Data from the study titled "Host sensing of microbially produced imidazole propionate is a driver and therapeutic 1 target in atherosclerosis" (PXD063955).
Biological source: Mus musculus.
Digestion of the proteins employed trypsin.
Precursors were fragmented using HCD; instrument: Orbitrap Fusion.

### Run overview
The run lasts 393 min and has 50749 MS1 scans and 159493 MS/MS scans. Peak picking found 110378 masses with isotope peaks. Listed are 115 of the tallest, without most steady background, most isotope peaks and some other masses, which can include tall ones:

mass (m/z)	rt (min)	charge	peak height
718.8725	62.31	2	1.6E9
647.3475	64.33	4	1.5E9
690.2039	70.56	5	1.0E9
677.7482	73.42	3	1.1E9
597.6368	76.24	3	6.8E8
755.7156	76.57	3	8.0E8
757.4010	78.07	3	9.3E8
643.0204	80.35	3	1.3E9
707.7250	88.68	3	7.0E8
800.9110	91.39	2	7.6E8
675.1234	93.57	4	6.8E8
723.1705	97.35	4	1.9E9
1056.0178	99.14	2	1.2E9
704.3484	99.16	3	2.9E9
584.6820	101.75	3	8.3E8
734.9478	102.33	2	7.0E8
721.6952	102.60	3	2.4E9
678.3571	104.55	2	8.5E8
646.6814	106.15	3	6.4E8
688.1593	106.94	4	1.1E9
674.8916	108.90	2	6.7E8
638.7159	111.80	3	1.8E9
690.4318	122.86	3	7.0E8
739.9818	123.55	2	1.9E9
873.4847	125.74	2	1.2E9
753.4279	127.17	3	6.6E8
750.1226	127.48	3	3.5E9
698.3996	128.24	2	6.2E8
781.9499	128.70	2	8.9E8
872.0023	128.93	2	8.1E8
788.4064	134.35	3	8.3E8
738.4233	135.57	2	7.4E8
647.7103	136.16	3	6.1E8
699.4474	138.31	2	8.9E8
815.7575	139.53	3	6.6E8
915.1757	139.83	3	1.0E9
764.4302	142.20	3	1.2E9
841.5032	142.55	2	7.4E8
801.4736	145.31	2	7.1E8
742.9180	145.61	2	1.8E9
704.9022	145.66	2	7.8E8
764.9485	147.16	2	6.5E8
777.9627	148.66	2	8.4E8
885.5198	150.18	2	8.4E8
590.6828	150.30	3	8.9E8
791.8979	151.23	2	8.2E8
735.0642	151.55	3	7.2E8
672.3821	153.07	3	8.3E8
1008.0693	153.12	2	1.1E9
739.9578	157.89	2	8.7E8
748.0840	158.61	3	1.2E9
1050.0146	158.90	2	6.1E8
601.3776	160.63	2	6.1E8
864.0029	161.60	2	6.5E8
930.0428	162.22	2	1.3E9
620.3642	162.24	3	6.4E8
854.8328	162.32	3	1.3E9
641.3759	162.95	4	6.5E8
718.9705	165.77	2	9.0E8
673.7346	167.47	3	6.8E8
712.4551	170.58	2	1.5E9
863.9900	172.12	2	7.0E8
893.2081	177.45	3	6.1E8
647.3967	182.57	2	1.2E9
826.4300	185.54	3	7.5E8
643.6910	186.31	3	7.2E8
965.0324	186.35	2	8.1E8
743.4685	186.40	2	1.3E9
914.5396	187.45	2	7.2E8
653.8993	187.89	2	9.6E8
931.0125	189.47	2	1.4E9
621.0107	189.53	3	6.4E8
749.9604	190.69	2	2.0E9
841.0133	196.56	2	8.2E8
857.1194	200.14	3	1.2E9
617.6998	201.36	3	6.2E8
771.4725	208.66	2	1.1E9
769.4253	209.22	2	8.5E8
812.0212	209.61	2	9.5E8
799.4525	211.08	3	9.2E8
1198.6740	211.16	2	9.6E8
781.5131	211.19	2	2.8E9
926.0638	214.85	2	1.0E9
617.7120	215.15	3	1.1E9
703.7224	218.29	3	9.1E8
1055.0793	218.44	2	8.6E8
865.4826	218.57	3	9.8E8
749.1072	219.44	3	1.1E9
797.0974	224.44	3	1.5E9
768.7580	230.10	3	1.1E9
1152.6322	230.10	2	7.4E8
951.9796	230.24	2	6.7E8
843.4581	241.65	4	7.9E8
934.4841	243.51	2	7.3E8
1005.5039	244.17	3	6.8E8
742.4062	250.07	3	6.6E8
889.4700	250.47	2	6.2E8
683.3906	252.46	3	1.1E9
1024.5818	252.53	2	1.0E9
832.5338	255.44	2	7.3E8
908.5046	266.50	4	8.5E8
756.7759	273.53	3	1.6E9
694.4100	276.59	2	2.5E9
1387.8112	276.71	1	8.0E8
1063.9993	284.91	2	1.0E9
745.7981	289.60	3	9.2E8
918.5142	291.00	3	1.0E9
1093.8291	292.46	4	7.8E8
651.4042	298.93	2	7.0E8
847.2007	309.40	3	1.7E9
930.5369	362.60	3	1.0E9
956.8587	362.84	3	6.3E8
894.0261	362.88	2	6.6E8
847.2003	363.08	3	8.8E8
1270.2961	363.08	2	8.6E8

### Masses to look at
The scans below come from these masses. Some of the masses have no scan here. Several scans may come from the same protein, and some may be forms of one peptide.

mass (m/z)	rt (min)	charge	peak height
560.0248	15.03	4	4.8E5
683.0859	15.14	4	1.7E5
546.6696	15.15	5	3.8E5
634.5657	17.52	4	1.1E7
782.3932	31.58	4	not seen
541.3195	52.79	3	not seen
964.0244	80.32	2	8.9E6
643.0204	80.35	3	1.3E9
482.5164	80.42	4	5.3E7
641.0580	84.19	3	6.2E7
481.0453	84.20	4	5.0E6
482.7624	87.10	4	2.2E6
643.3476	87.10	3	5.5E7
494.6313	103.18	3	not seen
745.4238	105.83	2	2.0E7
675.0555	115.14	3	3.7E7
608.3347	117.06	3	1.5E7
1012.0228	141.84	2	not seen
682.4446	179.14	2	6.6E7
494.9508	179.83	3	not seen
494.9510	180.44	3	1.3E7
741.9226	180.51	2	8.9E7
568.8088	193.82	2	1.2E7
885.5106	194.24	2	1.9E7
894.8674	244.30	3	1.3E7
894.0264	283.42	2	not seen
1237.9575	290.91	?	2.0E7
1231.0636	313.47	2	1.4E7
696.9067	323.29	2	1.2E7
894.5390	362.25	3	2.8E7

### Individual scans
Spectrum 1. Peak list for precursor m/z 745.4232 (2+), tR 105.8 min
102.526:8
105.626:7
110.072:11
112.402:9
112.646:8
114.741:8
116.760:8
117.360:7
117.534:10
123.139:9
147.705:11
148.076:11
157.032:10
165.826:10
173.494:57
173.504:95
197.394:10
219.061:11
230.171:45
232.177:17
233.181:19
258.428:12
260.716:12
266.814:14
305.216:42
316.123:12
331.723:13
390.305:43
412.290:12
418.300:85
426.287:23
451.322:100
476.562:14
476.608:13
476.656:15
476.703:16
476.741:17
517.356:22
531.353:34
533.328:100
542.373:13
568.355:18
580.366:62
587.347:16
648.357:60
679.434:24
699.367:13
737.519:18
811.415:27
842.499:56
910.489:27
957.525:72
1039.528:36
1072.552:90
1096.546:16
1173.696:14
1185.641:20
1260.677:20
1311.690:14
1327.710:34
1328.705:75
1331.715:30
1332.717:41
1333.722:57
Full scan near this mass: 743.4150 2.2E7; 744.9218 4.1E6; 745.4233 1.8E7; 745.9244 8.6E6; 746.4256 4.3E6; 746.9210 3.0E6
Peak annotations:
451.322: y_1
580.366: y_2
679.434: y_3
842.499: y_4
957.525: y_5
1072.552: y_6
418.300: b_1
533.328: b_2
648.357: b_3
811.415: b_4
910.489: b_5
1039.528: b_6
390.305: a_1
305.216: tag ion
Assignment: [TMTpro]-IN[Deamidated]DYVEK[TMTpro], almost certain
Protein: Alpha-1-antiproteinase (SERPINA1, P34955, Bos taurus), a common contaminant

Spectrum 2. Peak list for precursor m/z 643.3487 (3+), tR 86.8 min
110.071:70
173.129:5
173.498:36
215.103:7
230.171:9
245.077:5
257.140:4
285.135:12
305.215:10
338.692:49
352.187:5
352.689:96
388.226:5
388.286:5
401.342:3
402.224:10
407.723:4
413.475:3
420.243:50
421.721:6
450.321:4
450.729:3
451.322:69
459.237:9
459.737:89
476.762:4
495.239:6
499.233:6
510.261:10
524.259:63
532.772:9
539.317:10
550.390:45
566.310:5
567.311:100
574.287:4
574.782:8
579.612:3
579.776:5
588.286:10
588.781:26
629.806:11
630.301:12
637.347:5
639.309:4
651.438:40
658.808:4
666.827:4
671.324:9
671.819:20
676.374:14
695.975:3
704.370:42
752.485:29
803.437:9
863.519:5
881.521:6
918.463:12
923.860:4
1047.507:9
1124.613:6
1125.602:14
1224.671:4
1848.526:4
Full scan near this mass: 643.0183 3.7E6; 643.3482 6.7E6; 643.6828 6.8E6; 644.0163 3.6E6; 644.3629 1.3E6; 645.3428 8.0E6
Peak annotations:
451.322: y_1
550.390: y_2
651.438: y_3
752.485: y_4
881.521: y_5
1125.602: y_7
1224.671: y_8
420.243: b_1
567.311: b_2
704.370: b_3
352.689: b_3++
803.437: b_4
402.224: b_4++
918.463: b_5
459.737: b_5++
1047.507: b_6
524.259: b_6++
588.781: b_7++
639.309: b_8++
863.519: y_5-H2O
450.729: b_5-H2O++
579.776: b_7-H2O++
630.301: b_8-H2O++
539.317: a_2
676.374: a_3
637.347: parent-H2O+++
215.103: internal VD
245.077: internal DE
257.140: internal FH-CO
285.135: internal FH
499.233: internal FHVD
110.071: immonium H
305.215: tag ion
Assignment: [TMTpro]-DFHVDEQ[Deamidated]TTVK[TMTpro], almost certain
Protein: Alpha-1-antiproteinase (SERPINA1, P34955, Bos taurus), a common contaminant

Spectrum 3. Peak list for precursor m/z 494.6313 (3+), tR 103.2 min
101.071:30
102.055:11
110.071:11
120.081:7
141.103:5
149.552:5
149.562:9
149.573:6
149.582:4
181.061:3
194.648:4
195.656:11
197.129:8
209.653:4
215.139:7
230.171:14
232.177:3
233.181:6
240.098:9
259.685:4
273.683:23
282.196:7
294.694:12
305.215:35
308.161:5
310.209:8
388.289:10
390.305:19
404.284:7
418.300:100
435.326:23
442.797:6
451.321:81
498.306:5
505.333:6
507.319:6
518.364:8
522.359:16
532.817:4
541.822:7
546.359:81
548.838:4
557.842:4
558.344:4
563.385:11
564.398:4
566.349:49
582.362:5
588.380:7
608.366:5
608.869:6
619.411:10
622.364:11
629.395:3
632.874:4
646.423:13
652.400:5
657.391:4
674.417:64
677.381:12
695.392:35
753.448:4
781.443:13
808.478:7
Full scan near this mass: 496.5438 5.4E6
Peak annotations:
451.321: y_1
566.349: y_2
695.392: y_3
808.478: y_4
418.300: b_1
546.359: b_2
674.417: b_3
677.381: y_3-H2O
657.391: b_3-NH3
390.305: a_1
518.364: a_2
646.423: a_3
101.071: immonium Q
102.055: immonium E
305.215: tag ion
Assignment: [TMTpro]-LQQLEDK[TMTpro], almost certain
Protein: Alpha-1-antiproteinase (SERPINA1, P34955, Bos taurus), a common contaminant

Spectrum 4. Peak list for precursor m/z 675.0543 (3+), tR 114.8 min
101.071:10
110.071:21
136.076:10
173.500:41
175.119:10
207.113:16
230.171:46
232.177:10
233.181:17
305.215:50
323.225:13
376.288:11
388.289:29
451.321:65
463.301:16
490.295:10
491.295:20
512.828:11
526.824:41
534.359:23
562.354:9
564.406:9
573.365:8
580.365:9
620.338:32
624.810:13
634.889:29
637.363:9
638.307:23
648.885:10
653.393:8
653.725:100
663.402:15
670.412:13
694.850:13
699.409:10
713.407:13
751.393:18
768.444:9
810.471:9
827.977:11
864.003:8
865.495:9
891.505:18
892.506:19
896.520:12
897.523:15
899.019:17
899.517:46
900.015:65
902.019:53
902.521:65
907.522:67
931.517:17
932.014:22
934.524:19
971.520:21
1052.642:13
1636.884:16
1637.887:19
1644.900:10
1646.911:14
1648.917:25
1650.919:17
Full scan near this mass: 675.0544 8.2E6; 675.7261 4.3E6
Peak annotations:
451.321: y_1
971.520: y_5
491.295: b_1
620.338: b_2
1052.642: b_3
526.824: b_3++
648.885: b_5++
713.407: b_6++
534.359: y_2-CH4SO
663.402: y_3-CH4SO
810.471: y_4-CH4SO
907.522: y_5-CH4SO
463.301: a_1
653.725: parent-CH4SO+++
305.215: tag ion
Assignment: [TMTpro]-WEK[TMTpro]PFEM[Oxidation]K[TMTpro], almost certain
Protein: Alpha-1-antiproteinase (SERPINA1, P34955, Bos taurus), a common contaminant

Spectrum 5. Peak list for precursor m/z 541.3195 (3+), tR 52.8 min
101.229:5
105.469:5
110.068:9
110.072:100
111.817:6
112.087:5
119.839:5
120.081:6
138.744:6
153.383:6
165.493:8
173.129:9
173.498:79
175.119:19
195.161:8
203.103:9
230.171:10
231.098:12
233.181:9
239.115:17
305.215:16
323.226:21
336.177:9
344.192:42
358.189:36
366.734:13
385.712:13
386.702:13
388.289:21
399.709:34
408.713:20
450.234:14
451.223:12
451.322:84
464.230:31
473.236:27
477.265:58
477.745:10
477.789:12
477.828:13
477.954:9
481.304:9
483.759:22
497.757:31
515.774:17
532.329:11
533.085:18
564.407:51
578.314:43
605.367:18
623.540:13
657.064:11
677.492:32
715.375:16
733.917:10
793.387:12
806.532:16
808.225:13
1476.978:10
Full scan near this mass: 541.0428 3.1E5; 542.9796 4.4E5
Peak annotations:
451.322: y_1
564.407: y_2
677.492: y_3
806.532: y_4
477.265: b_2
578.314: b_3
715.375: b_4
358.189: b_4++
408.713: b_5++
473.236: b_6++
399.709: b_5-H2O++
464.230: b_6-H2O++
203.103: internal TE-CO
231.098: internal TE
239.115: internal TH
110.072: immonium H
305.215: tag ion
Assignment: [TMTpro]-GN[Deamidated]THTEILK[TMTpro], almost certain
Protein: Alpha-1-antiproteinase (SERPINA1, P34955, Bos taurus), a common contaminant

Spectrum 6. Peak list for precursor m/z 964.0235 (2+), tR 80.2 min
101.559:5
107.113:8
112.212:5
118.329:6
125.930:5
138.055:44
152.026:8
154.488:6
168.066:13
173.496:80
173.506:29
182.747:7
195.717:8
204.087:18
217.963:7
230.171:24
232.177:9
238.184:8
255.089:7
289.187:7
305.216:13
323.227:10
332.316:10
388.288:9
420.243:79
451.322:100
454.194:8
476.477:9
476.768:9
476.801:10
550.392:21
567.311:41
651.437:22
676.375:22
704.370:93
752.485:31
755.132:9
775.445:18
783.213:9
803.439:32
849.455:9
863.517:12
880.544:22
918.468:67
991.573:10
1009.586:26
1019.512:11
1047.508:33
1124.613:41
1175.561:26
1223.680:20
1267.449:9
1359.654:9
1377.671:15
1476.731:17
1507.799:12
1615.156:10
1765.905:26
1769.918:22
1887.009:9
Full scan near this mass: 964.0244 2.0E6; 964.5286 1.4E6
Relative to scan 2, the neutral mass is about 0.99 Da lighter. Recurring here: that scan's b_3, b_4, b_5, b_6, y_1, y_2, y_3 and y_4. Moved by the same mass: scan 2's y_5 to 880.544, y_7 to 1124.613, y_8 to 1223.680.
Peak annotations:
451.322: y_1
550.392: y_2
651.437: y_3
752.485: y_4
880.544: y_5
1009.586: y_6
1124.613: y_7
1223.680: y_8
1507.799: y_10
420.243: b_1
567.311: b_2
704.370: b_3
803.439: b_4
918.468: b_5
1047.508: b_6
1175.561: b_7
1377.671: b_9
1476.731: b_10
863.517: y_5-NH3
991.573: y_6-H2O
1359.654: b_9-H2O
676.375: a_3
775.445: a_4
1019.512: a_6
305.216: tag ion
Assignment: [TMTpro]-DFHVDEQTTVK[TMTpro], almost certain
Protein: Alpha-1-antiproteinase (SERPINA1, P34955, Bos taurus), a common contaminant

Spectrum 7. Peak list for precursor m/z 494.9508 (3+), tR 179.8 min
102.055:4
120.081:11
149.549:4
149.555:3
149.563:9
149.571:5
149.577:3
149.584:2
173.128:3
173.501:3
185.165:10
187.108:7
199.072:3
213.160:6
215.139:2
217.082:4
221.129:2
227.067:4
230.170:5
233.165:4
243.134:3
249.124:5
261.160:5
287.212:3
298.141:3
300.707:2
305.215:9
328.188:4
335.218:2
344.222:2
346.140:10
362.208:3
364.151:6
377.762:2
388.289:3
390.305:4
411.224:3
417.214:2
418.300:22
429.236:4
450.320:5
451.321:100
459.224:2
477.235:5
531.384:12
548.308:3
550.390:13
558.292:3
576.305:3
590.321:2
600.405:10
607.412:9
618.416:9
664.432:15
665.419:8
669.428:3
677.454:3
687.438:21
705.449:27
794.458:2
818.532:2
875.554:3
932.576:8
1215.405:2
Peak annotations:
451.321: y_1
550.390: y_2
665.419: y_3
794.458: y_4
213.160: b_2
328.188: b_3
429.236: b_4
576.305: b_5
411.224: b_4-H2O
558.292: b_5-H2O
185.165: a_2
548.308: a_5
346.140: internal DTF-H2O
362.208: internal TFL
364.151: internal DTF
477.235: internal DTFL
102.055: immonium E
120.081: immonium F
305.215: tag ion
Assignment: LVDTFLEDVK[TMTpro], almost certain
Protein: Alpha-1-antiproteinase (SERPINA1, P34955, Bos taurus), a common contaminant

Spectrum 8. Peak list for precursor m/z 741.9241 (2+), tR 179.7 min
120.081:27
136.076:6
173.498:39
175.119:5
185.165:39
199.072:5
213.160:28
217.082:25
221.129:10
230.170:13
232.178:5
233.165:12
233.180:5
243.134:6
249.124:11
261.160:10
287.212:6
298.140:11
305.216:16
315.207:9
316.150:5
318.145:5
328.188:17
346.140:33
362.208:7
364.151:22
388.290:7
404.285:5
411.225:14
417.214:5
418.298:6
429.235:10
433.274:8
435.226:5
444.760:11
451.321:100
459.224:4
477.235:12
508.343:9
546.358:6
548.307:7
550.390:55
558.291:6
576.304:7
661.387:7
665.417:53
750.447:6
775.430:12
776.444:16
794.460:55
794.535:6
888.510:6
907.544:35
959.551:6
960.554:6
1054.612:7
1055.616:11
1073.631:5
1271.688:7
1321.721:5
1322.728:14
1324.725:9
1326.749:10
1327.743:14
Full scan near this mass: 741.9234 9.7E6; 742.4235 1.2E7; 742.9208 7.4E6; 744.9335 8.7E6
Same neutral mass as scan 7, at another charge and at about the same time. Recurring here: scan 7's b_2, b_3, b_4, b_5, y_1, y_2, y_3 and y_4.
Peak annotations:
451.321: y_1
550.390: y_2
665.417: y_3
794.460: y_4
907.544: y_5
1054.612: y_6
213.160: b_2
328.188: b_3
429.235: b_4
576.304: b_5
776.444: y_4-H2O
411.225: b_4-H2O
558.291: b_5-H2O
185.165: a_2
548.307: a_5
199.072: internal DT-H2O
217.082: internal DT
221.129: internal TF-CO
233.165: internal FL-CO
243.134: internal LE
249.124: internal TF
261.160: internal FL
298.140: internal VDT-H2O
316.150: internal VDT
346.140: internal DTF-H2O
362.208: internal TFL
364.151: internal DTF
477.235: internal DTFL
120.081: immonium F
305.216: tag ion
Assignment: LVDTFLEDVK[TMTpro], almost certain
Protein: Alpha-1-antiproteinase (SERPINA1, P34955, Bos taurus), a common contaminant

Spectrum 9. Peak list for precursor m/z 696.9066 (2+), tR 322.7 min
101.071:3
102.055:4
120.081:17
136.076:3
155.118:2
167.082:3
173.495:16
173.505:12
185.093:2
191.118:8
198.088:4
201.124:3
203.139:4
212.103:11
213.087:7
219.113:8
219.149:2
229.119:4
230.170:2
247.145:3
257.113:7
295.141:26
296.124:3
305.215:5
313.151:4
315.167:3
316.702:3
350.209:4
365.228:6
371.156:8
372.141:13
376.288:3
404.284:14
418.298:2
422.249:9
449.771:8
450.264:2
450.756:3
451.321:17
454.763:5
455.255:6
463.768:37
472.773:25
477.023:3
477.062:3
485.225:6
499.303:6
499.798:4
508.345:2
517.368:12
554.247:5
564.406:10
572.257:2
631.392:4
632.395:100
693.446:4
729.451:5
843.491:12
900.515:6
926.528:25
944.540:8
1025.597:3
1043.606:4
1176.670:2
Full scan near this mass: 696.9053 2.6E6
Peak annotations:
203.139: y_2
350.209: y_3
404.284: b_1
517.368: b_2
632.395: b_3
729.451: b_4
843.491: b_5
944.540: b_6
1043.606: b_7
926.528: b_6-H2O
1025.597: b_7-H2O
376.288: a_1
295.141: internal PNT-H2O
313.151: internal PNT
315.167: internal NTV
120.081: immonium F
305.215: tag ion
Assignment: [TMTpro]-VLDPNTVFAL, almost certain
Protein: Alpha-1-antiproteinase (SERPINA1, P34955, Bos taurus), a common contaminant

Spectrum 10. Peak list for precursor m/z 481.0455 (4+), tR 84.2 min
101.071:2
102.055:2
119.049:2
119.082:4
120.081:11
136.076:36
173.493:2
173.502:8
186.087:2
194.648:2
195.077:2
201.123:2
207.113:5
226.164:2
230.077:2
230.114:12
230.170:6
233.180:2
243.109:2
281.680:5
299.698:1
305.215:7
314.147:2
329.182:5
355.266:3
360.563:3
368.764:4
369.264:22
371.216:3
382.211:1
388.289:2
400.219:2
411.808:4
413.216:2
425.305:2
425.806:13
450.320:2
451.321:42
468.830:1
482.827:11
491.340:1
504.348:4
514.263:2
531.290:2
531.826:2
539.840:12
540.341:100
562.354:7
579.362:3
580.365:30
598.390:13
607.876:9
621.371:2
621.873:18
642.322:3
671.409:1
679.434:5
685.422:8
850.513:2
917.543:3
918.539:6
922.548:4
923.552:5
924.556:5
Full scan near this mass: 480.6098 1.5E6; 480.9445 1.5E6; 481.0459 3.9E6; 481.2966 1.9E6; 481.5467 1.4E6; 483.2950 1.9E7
Compared with scan 1, the neutral mass is about 431.32 Da heavier. The peaks in common include that scan's y_1, y_2 and y_3.
Peak annotations:
451.321: y_1
226.164: y_1++
580.365: y_2
679.434: y_3
369.264: b_1++
425.806: b_2++
482.827: b_3++
540.341: b_4++
621.873: b_5++
671.409: b_6++
562.354: y_2-H2O
281.680: y_2-H2O++
531.826: b_4-NH3++
230.077: internal ND
102.055: immonium E
136.076: immonium Y
305.215: tag ion
Assignment: [TMTpro]-K[TMTpro]INDYVEK[TMTpro], almost certain
Protein: Alpha-1-antiproteinase (SERPINA1, P34955, Bos taurus), a common contaminant

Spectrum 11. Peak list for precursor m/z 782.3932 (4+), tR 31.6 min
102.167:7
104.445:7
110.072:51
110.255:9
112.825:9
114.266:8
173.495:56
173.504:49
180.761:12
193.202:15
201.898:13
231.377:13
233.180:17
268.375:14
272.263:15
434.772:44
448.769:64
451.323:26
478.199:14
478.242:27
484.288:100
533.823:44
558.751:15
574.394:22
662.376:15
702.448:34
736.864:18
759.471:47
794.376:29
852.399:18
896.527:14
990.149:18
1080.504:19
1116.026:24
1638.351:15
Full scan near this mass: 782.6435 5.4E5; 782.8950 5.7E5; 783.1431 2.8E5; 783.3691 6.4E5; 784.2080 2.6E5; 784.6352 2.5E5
Peak annotations:
451.323: y_1
736.864: y_10++
794.376: y_11++
1080.504: y_16++
1116.026: y_17++
574.394: b_3
702.448: b_4
759.471: b_5
896.527: b_6
448.769: b_6++
484.288: b_7++
533.823: b_8++
662.376: b_10++
110.072: immonium H
Assignment: [TMTpro]-GVLQGHAVQETDDTSHQEAAC[Carbamidomethyl]HK[TMTpro], highly likely
Protein: Alpha-1-antiproteinase (SERPINA1, P34955, Bos taurus), a common contaminant

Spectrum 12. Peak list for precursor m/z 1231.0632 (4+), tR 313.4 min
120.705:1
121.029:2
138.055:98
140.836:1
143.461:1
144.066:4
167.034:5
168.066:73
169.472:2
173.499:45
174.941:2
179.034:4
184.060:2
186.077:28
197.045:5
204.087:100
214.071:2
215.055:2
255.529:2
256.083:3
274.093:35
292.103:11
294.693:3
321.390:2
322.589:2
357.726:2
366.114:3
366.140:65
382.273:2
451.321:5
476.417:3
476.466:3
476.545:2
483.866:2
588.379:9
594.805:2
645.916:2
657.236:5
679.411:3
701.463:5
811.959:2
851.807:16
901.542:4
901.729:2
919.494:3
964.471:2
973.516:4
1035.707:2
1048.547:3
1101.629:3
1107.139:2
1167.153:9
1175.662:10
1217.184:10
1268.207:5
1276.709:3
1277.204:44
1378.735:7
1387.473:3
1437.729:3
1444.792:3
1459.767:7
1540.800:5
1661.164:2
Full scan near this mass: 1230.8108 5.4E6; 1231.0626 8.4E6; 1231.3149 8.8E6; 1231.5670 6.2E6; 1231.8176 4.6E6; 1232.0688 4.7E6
Peak annotations:
451.321: y_1
588.379: y_2
294.693: y_2++
701.463: y_3
901.542: y_5
1101.629: y_7
1444.792: y_10
679.411: b_4
138.055: ox HexNAc fragment
144.066: ox HexNAc fragment
168.066: ox HexNAc-2H2O
186.077: ox HexNAc-H2O
204.087: ox HexNAc
274.093: ox NeuAc-H2O
292.103: ox NeuAc
366.140: ox HexHexNAc
657.236: ox HexHexNAcNeuAc
851.807: Y1+++
919.494: Y2+++
973.516: Y3+++
1175.662: Y0++
1277.204: Y1++
1378.735: Y2++
1459.767: Y3++
1540.800: Y4++
Assignment: [TMTpro]-GLGFN[Glycan:HexNAc5Hex6NeuAc2]LTELAEAEIHK[TMTpro] picked at isotope +1, highly likely
Protein: Alpha-1-antiproteinase (SERPINA1, P34955, Bos taurus), a common contaminant

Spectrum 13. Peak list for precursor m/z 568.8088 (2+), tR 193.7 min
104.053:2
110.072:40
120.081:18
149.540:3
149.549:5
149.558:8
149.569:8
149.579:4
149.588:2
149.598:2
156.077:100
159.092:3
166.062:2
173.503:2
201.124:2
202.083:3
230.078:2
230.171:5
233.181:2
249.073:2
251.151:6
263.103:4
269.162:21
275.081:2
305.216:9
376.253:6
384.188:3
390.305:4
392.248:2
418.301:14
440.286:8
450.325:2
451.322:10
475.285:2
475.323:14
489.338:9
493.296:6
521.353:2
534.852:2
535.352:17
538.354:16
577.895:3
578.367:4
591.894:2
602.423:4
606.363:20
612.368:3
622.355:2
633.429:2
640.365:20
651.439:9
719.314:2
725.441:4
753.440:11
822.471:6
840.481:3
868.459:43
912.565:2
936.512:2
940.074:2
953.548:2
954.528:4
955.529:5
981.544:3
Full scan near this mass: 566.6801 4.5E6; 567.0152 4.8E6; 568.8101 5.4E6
Peak annotations:
156.077: y_1
269.162: y_2
384.188: y_3
719.314: y_6
418.301: b_1
475.323: b_2
606.363: b_3
868.459: b_5
981.544: b_6
251.151: y_2-H2O
390.305: a_1
578.367: a_3
953.548: a_6
263.103: internal FD
104.053: immonium M
110.072: immonium H
120.081: immonium F
305.216: tag ion
Assignment: [TMTpro]-LGMFDLH, almost certain
Protein: Alpha-1-antiproteinase (SERPINA1, P34955, Bos taurus), a common contaminant

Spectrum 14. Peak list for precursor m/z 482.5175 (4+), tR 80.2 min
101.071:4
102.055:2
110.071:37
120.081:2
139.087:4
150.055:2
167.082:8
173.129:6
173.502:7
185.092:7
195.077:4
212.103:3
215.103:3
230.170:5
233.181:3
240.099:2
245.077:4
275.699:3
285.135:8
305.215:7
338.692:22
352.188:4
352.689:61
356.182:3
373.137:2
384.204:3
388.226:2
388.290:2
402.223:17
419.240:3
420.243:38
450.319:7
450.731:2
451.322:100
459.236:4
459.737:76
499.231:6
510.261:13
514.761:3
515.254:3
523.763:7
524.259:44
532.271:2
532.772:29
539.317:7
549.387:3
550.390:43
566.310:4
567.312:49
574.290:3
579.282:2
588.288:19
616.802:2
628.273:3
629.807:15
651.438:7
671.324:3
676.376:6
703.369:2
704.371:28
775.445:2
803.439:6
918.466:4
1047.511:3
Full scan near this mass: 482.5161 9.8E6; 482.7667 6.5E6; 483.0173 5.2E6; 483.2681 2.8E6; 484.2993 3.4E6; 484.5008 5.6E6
The same neutral mass as scan 6, in a different charge state and at about the same time. Recurring here: that scan's b_2, b_3, b_4, b_5, b_6, y_1, y_2 and y_3.
Peak annotations:
451.322: y_1
550.390: y_2
275.699: y_2++
651.438: y_3
420.243: b_1
567.312: b_2
704.371: b_3
352.689: b_3++
803.439: b_4
402.223: b_4++
918.466: b_5
459.737: b_5++
1047.511: b_6
524.259: b_6++
588.288: b_7++
450.731: b_5-H2O++
515.254: b_6-H2O++
579.282: b_7-H2O++
629.807: b_8-H2O++
539.317: a_2
676.376: a_3
775.445: a_4
215.103: internal VD
245.077: internal DE
285.135: internal FH
373.137: internal DEQ
384.204: internal FHV
499.231: internal FHVD
101.071: immonium Q
102.055: immonium E
110.071: immonium H
120.081: immonium F
305.215: tag ion
Assignment: [TMTpro]-DFHVDEQTTVK[TMTpro], almost certain
Protein: Alpha-1-antiproteinase (SERPINA1, P34955, Bos taurus), a common contaminant

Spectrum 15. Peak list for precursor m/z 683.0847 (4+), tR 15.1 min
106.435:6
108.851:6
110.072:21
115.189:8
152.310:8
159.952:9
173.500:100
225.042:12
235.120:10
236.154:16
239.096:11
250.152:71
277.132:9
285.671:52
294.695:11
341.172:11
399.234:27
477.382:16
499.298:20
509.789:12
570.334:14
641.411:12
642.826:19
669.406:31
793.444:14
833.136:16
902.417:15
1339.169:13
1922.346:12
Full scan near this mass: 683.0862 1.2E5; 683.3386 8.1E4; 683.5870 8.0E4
Against scan 11, this peptide measures about 397.23 Da lighter. Moved by the same mass, divided by the ion's charge: that scan's b_6 to 499.298 (b_2 here), b_6++ to 250.152 (b_2++ here), b_7++ to 285.671 (b_3++ here).
Peak annotations:
294.695: y_2++
642.826: y_8++
902.417: y_13++
499.298: b_2
250.152: b_2++
570.334: b_3
285.671: b_3++
669.406: b_4
399.234: b_5++
641.411: a_4
110.072: immonium H
Assignment: [TMTpro]-GHAVQETDDTSHQEAAC[Carbamidomethyl]HK[TMTpro], highly likely
Protein: Alpha-1-antiproteinase (SERPINA1, P34955, Bos taurus), a common contaminant

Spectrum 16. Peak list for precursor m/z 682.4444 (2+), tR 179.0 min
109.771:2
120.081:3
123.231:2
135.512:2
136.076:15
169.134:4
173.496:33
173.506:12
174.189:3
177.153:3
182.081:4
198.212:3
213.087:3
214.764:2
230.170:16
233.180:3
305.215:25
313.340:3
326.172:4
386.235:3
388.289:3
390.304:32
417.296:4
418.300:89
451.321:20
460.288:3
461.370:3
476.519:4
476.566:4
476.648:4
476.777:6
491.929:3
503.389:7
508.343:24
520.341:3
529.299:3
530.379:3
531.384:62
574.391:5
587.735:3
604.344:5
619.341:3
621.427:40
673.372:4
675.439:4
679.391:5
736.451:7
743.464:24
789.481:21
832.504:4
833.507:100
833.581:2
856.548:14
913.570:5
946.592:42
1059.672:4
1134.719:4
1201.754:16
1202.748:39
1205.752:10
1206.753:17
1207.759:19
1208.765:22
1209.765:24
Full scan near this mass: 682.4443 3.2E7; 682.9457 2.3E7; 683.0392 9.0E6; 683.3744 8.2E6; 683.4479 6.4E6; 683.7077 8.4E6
Peak annotations:
451.321: y_1
508.343: y_2
621.427: y_3
736.451: y_4
833.507: y_5
946.592: y_6
418.300: b_1
531.384: b_2
743.464: b_4
856.548: b_5
913.570: b_6
390.304: a_1
503.389: a_2
213.087: internal PD
326.172: internal LPD
305.215: tag ion
Assignment: [TMTpro]-ILPDLGK[TMTpro], almost certain
Protein: Alpha-1-antiproteinase (SERPINA1, P34955, Bos taurus), a common contaminant

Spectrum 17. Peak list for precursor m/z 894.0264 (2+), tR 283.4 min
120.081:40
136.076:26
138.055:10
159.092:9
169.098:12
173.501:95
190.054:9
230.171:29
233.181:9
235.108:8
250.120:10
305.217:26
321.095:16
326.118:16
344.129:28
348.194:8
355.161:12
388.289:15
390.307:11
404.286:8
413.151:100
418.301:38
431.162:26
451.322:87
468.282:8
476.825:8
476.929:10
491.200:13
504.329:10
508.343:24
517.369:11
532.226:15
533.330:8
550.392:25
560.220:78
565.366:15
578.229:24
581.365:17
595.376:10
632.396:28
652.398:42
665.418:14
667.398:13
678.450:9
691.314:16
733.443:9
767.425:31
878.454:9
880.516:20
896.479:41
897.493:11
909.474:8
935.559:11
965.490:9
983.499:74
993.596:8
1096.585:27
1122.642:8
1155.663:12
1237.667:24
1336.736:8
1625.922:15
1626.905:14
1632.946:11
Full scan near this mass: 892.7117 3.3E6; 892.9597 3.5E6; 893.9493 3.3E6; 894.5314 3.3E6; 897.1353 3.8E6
Against scan 8, the neutral mass is about 304.20 Da heavier. The peaks in common include scan 8's y_1, y_2 and y_3. Moved by the same mass: that scan's b_2 to 517.369, b_3 to 632.396, b_4 to 733.443, b_5 to 880.516.
Peak annotations:
451.322: y_1
550.392: y_2
665.418: y_3
1155.663: y_7
418.301: b_1
517.369: b_2
632.396: b_3
733.443: b_4
880.516: b_5
993.596: b_6
1122.642: b_7
1237.667: b_8
1336.736: b_9
390.307: a_1
120.081: immonium F
305.217: tag ion
Assignment: [TMTpro]-LVDTFLEDVK[TMTpro], almost certain
Protein: Alpha-1-antiproteinase (SERPINA1, P34955, Bos taurus), a common contaminant

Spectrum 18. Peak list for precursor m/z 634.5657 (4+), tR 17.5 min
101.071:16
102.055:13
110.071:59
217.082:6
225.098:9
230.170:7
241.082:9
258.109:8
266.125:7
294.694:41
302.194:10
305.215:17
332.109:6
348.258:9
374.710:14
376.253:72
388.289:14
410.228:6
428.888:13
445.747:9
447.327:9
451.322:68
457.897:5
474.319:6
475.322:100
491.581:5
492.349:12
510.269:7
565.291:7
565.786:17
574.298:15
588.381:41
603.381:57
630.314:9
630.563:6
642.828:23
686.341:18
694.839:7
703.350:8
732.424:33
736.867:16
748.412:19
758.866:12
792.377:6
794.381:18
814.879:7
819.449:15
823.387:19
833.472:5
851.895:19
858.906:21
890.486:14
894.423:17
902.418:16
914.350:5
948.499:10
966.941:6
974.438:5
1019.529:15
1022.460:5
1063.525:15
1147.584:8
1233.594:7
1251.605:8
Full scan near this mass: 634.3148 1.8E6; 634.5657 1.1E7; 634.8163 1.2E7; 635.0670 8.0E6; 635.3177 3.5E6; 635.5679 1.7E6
Relative to scan 15, the neutral mass is about 194.08 Da lighter. The peaks in common include scan 15's y_2++, y_8++ and y_13++. Shifted by that mass: scan 15's b_3 to 376.253 (b_1 here), b_4 to 475.322 (b_2 here).
Peak annotations:
451.322: y_1
588.381: y_2
294.694: y_2++
748.412: y_3
374.710: y_3++
819.449: y_4
410.228: y_4++
890.486: y_5
445.747: y_5++
1019.529: y_6
510.269: y_6++
1147.584: y_7
574.298: y_7++
642.828: y_8++
428.888: y_8+++
686.341: y_9++
457.897: y_9+++
736.867: y_10++
491.581: y_10+++
794.381: y_11++
851.895: y_12++
902.418: y_13++
966.941: y_14++
376.253: b_1
475.322: b_2
603.381: b_3
732.424: b_4
833.472: b_5
948.499: b_6
1063.525: b_7
1251.605: b_9
694.839: b_10++
758.866: b_11++
823.387: b_12++
858.906: b_13++
894.423: b_14++
974.438: b_15++
565.291: y_7-H2O++
565.786: y_7-NH3++
1022.460: y_15-NH3++
1233.594: b_9-H2O
814.879: b_12-NH3++
348.258: a_1
447.327: a_2
630.314: parent-NH3++++
217.082: internal TD
225.098: internal SH
258.109: internal QE
266.125: internal HQ
332.109: internal TDD
101.071: immonium Q
102.055: immonium E
110.071: immonium H
305.215: tag ion
630.563: parent-NH3++++ isotope
Assignment: [TMTpro]-AVQETDDTSHQEAAC[Carbamidomethyl]HK[TMTpro], almost certain
Protein: Alpha-1-antiproteinase (SERPINA1, P34955, Bos taurus), a common contaminant

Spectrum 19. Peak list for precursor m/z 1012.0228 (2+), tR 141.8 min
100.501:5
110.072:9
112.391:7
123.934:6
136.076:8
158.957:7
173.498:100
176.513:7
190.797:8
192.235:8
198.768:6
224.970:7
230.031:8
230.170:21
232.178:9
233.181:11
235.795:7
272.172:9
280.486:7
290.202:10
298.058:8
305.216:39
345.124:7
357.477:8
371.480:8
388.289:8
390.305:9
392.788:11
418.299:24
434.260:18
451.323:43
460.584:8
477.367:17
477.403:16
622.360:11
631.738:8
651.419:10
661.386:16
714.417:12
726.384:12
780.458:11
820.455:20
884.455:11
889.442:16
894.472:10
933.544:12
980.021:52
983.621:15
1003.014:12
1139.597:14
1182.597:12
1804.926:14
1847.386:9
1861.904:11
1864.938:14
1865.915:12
Peak annotations:
451.323: y_1
726.384: y_3
889.442: y_4
1139.597: y_6
418.299: b_1
622.360: b_3
884.455: b_5
820.455: b_5-CH4SO
933.544: b_6-CH4SO
390.305: a_1
980.021: parent-CH4SO++
1003.014: parent-H2O++
110.072: immonium H
136.076: immonium Y
305.216: tag ion
Assignment: [TMTpro]-LGM[Oxidation]FDLHYC[Carbamidomethyl]DK[TMTpro], highly likely
Protein: Alpha-1-antiproteinase (SERPINA1, P34955, Bos taurus), a common contaminant

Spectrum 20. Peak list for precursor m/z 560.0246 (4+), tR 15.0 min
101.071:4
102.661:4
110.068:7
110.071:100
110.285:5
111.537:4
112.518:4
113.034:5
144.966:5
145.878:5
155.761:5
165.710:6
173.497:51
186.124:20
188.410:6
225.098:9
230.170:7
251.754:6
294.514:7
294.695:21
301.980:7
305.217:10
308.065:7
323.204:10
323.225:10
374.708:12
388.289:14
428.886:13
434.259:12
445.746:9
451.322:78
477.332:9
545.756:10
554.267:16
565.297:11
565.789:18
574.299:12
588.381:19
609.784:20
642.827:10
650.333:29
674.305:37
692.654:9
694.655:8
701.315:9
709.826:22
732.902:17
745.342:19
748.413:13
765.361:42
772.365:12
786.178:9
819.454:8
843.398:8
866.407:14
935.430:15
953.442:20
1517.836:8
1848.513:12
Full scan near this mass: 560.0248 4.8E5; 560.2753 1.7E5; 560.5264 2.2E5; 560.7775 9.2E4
Against scan 18, the neutral mass is about 298.16 Da lighter. Recurring here: that scan's y_2++, y_3, y_3++, y_4, y_5++, y_7++, y_8++ and y_8+++. Moved by the same mass, divided by the ion's charge: that scan's b_4 to 434.259 (b_1 here), b_6 to 650.333 (b_3 here), b_7 to 765.361 (b_4 here), b_9 to 953.442 (b_6 here), b_10++ to 545.756 (b_7++ here).
Peak annotations:
451.322: y_1
588.381: y_2
294.695: y_2++
748.413: y_3
374.708: y_3++
819.454: y_4
445.746: y_5++
574.299: y_7++
642.827: y_8++
428.886: y_8+++
434.259: b_1
650.333: b_3
765.361: b_4
866.407: b_5
953.442: b_6
545.756: b_7++
609.784: b_8++
674.305: b_9++
709.826: b_10++
745.342: b_11++
565.297: y_7-H2O++
565.789: y_7-NH3++
935.430: b_6-H2O
701.315: b_10-NH3++
225.098: internal SH
101.071: immonium Q
110.071: immonium H
305.217: tag ion
Assignment: [TMTpro]-ETDDTSHQEAAC[Carbamidomethyl]HK[TMTpro], almost certain
Protein: Alpha-1-antiproteinase (SERPINA1, P34955, Bos taurus), a common contaminant

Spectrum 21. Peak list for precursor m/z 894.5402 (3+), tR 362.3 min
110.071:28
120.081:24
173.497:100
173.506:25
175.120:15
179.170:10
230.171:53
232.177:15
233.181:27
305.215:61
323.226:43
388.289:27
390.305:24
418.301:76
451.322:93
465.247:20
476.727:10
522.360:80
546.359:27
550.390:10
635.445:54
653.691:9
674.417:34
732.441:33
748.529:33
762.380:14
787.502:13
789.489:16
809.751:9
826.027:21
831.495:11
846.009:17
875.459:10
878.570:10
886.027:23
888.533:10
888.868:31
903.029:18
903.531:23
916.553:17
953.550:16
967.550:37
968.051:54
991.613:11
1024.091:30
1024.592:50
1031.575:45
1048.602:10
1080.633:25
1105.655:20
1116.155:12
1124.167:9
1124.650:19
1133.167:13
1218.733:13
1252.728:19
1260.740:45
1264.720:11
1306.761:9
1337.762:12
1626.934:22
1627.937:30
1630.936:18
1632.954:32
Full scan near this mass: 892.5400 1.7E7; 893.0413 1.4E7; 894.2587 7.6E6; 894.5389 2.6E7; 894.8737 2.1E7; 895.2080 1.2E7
Against scan 3, the neutral mass is about 1199.73 Da heavier. The peaks in common include scan 3's b_1, b_2, b_3 and y_1.
Peak annotations:
451.322: y_1
522.360: y_2
635.445: y_3
748.529: y_4
991.613: y_6
1105.655: y_7
1218.733: y_8
826.027: y_9++
418.301: b_1
546.359: b_2
674.417: b_3
787.502: b_4
916.553: b_5
1031.575: b_6
732.441: b_7++
846.009: b_9++
903.029: b_10++
967.550: b_11++
1024.091: b_12++
1080.633: b_13++
1116.155: b_14++
390.305: a_1
888.533: parent-H2O+++
888.868: parent-NH3+++
305.215: tag ion
903.531: b_10++ isotope
968.051: b_11++ isotope
1024.592: b_12++ isotope
Assignment: [TMTpro]-LQQLEDK[TMTpro]LNNELLAK[TMTpro], almost certain
Protein: Alpha-1-antiproteinase (SERPINA1, P34955, Bos taurus), a common contaminant

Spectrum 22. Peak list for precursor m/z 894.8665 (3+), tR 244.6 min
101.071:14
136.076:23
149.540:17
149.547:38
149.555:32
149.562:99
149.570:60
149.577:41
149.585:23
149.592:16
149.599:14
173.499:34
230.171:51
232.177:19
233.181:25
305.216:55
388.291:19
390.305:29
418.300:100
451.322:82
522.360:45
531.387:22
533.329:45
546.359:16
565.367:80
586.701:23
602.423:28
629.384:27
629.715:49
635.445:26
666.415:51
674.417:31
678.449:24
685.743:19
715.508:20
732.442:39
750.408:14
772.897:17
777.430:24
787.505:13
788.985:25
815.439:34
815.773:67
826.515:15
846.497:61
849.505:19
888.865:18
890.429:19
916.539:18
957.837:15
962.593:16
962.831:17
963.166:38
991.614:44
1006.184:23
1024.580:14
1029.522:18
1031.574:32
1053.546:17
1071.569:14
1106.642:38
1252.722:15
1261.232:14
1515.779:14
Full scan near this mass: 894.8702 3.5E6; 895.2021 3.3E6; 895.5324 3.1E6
Relative to scan 21, this peptide measures about 0.98 Da heavier. Recurring here: that scan's b_4, b_5, b_6, b_7++, y_1, y_2, y_3 and y_6. Moved by the same mass, divided by the ion's charge: scan 21's b_9++ to 846.497, b_12++ to 1024.580, y_7 to 1106.642, y_9++ to 826.515.
Peak annotations:
451.322: y_1
522.360: y_2
635.445: y_3
991.614: y_6
1106.642: y_7
826.515: y_9++
418.300: b_1
546.359: b_2
674.417: b_3
787.505: b_4
916.539: b_5
1031.574: b_6
732.442: b_7++
788.985: b_8++
846.497: b_9++
1024.580: b_12++
390.305: a_1
888.865: parent-H2O+++
101.071: immonium Q
305.216: tag ion
Assignment: [TMTpro]-LQQLEDK[TMTpro]LN[Deamidated]NELLAK[TMTpro], almost certain
Protein: Alpha-1-antiproteinase (SERPINA1, P34955, Bos taurus), a common contaminant

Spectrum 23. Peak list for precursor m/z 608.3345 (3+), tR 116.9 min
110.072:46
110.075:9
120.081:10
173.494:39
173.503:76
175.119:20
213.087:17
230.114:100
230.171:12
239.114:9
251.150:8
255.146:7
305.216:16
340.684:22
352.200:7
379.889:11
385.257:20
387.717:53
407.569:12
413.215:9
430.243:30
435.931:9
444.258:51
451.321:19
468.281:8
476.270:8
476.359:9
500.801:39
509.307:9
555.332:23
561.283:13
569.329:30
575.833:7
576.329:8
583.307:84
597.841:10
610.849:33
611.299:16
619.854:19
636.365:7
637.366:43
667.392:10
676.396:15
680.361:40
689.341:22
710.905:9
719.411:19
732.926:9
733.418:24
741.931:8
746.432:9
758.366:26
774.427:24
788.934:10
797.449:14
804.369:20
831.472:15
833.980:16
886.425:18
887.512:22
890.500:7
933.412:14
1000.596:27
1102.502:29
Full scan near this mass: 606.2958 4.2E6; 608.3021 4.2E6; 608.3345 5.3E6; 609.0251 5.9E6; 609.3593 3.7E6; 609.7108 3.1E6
Peak annotations:
230.114: y_2
509.307: b_2
637.366: b_3
774.427: b_4
387.717: b_4++
887.512: b_5
444.258: b_5++
1000.596: b_6
500.801: b_6++
569.329: b_7++
619.854: b_8++
676.396: b_9++
733.418: b_10++
797.449: b_11++
213.087: y_2-NH3
610.849: b_8-H2O++
667.392: b_9-H2O++
788.934: b_11-NH3++
746.432: a_4
239.114: internal HT
251.150: internal HL
352.200: internal LHT
110.072: immonium H
120.081: immonium F
305.216: tag ion
Assignment: [TMTpro]-GFQHLLHTLNQPN, almost certain
Protein: Alpha-1-antiproteinase (SERPINA1, P34955, Bos taurus), a common contaminant

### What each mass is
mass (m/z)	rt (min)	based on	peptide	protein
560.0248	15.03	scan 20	[TMTpro]-ETDDTSHQEAAC[Carbamidomethyl]HK[TMTpro]	SERPINA1 of Bos taurus, a contaminant
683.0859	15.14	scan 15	[TMTpro]-GHAVQETDDTSHQEAAC[Carbamidomethyl]HK[TMTpro]	SERPINA1 of Bos taurus, a contaminant
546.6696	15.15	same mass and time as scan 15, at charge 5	[TMTpro]-GHAVQETDDTSHQEAAC[Carbamidomethyl]HK[TMTpro]	SERPINA1 of Bos taurus, a contaminant
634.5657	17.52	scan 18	[TMTpro]-AVQETDDTSHQEAAC[Carbamidomethyl]HK[TMTpro]	SERPINA1 of Bos taurus, a contaminant
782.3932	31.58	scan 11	[TMTpro]-GVLQGHAVQETDDTSHQEAAC[Carbamidomethyl]HK[TMTpro]	SERPINA1 of Bos taurus, a contaminant
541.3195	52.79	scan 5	[TMTpro]-GN[Deamidated]THTEILK[TMTpro]	SERPINA1 of Bos taurus, a contaminant
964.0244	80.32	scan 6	[TMTpro]-DFHVDEQTTVK[TMTpro]	SERPINA1 of Bos taurus, a contaminant
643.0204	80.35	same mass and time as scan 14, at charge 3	[TMTpro]-DFHVDEQTTVK[TMTpro]	SERPINA1 of Bos taurus, a contaminant
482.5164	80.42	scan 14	[TMTpro]-DFHVDEQTTVK[TMTpro]	SERPINA1 of Bos taurus, a contaminant
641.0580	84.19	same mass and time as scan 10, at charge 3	[TMTpro]-K[TMTpro]INDYVEK[TMTpro]	SERPINA1 of Bos taurus, a contaminant
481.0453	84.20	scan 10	[TMTpro]-K[TMTpro]INDYVEK[TMTpro]	SERPINA1 of Bos taurus, a contaminant
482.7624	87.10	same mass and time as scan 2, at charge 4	[TMTpro]-DFHVDEQ[Deamidated]TTVK[TMTpro]	SERPINA1 of Bos taurus, a contaminant
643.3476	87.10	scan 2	[TMTpro]-DFHVDEQ[Deamidated]TTVK[TMTpro]	SERPINA1 of Bos taurus, a contaminant
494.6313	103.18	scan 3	[TMTpro]-LQQLEDK[TMTpro]	SERPINA1 of Bos taurus, a contaminant
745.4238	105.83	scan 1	[TMTpro]-IN[Deamidated]DYVEK[TMTpro]	SERPINA1 of Bos taurus, a contaminant
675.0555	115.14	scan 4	[TMTpro]-WEK[TMTpro]PFEM[Oxidation]K[TMTpro]	SERPINA1 of Bos taurus, a contaminant
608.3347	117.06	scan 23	[TMTpro]-GFQHLLHTLNQPN	SERPINA1 of Bos taurus, a contaminant
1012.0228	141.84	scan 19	[TMTpro]-LGM[Oxidation]FDLHYC[Carbamidomethyl]DK[TMTpro]	SERPINA1 of Bos taurus, a contaminant
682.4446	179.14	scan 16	[TMTpro]-ILPDLGK[TMTpro]	SERPINA1 of Bos taurus, a contaminant
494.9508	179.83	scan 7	LVDTFLEDVK[TMTpro]	SERPINA1 of Bos taurus, a contaminant
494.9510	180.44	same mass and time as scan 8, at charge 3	LVDTFLEDVK[TMTpro]	SERPINA1 of Bos taurus, a contaminant
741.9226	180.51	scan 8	LVDTFLEDVK[TMTpro]	SERPINA1 of Bos taurus, a contaminant
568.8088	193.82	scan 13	[TMTpro]-LGMFDLH	SERPINA1 of Bos taurus, a contaminant
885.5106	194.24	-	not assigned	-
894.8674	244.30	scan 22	[TMTpro]-LQQLEDK[TMTpro]LN[Deamidated]NELLAK[TMTpro]	SERPINA1 of Bos taurus, a contaminant
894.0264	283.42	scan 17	[TMTpro]-LVDTFLEDVK[TMTpro]	SERPINA1 of Bos taurus, a contaminant
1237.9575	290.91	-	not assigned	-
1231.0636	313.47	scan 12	[TMTpro]-GLGFN[Glycan:HexNAc5Hex6NeuAc2]LTELAEAEIHK[TMTpro] picked at isotope +1	SERPINA1 of Bos taurus, a contaminant
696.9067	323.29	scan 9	[TMTpro]-VLDPNTVFAL	SERPINA1 of Bos taurus, a contaminant
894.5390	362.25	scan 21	[TMTpro]-LQQLEDK[TMTpro]LNNELLAK[TMTpro]	SERPINA1 of Bos taurus, a contaminant

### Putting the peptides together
- Scans 1, 2, 3, 4, 5, 6, 7, 8, 9, 10, 11, 12, 13, 14, 15, 16, 17, 18, 19, 20, 21, 22 and 23: 18 peptides of Alpha-1-antiproteinase (SERPINA1, P34955, Bos taurus), a common contaminant. These scans cover residues 25-47, 92-129, 148-157, 178-185, 197-206, 216-223, 229-239, 246-256 and 275-296 of its 416 residues.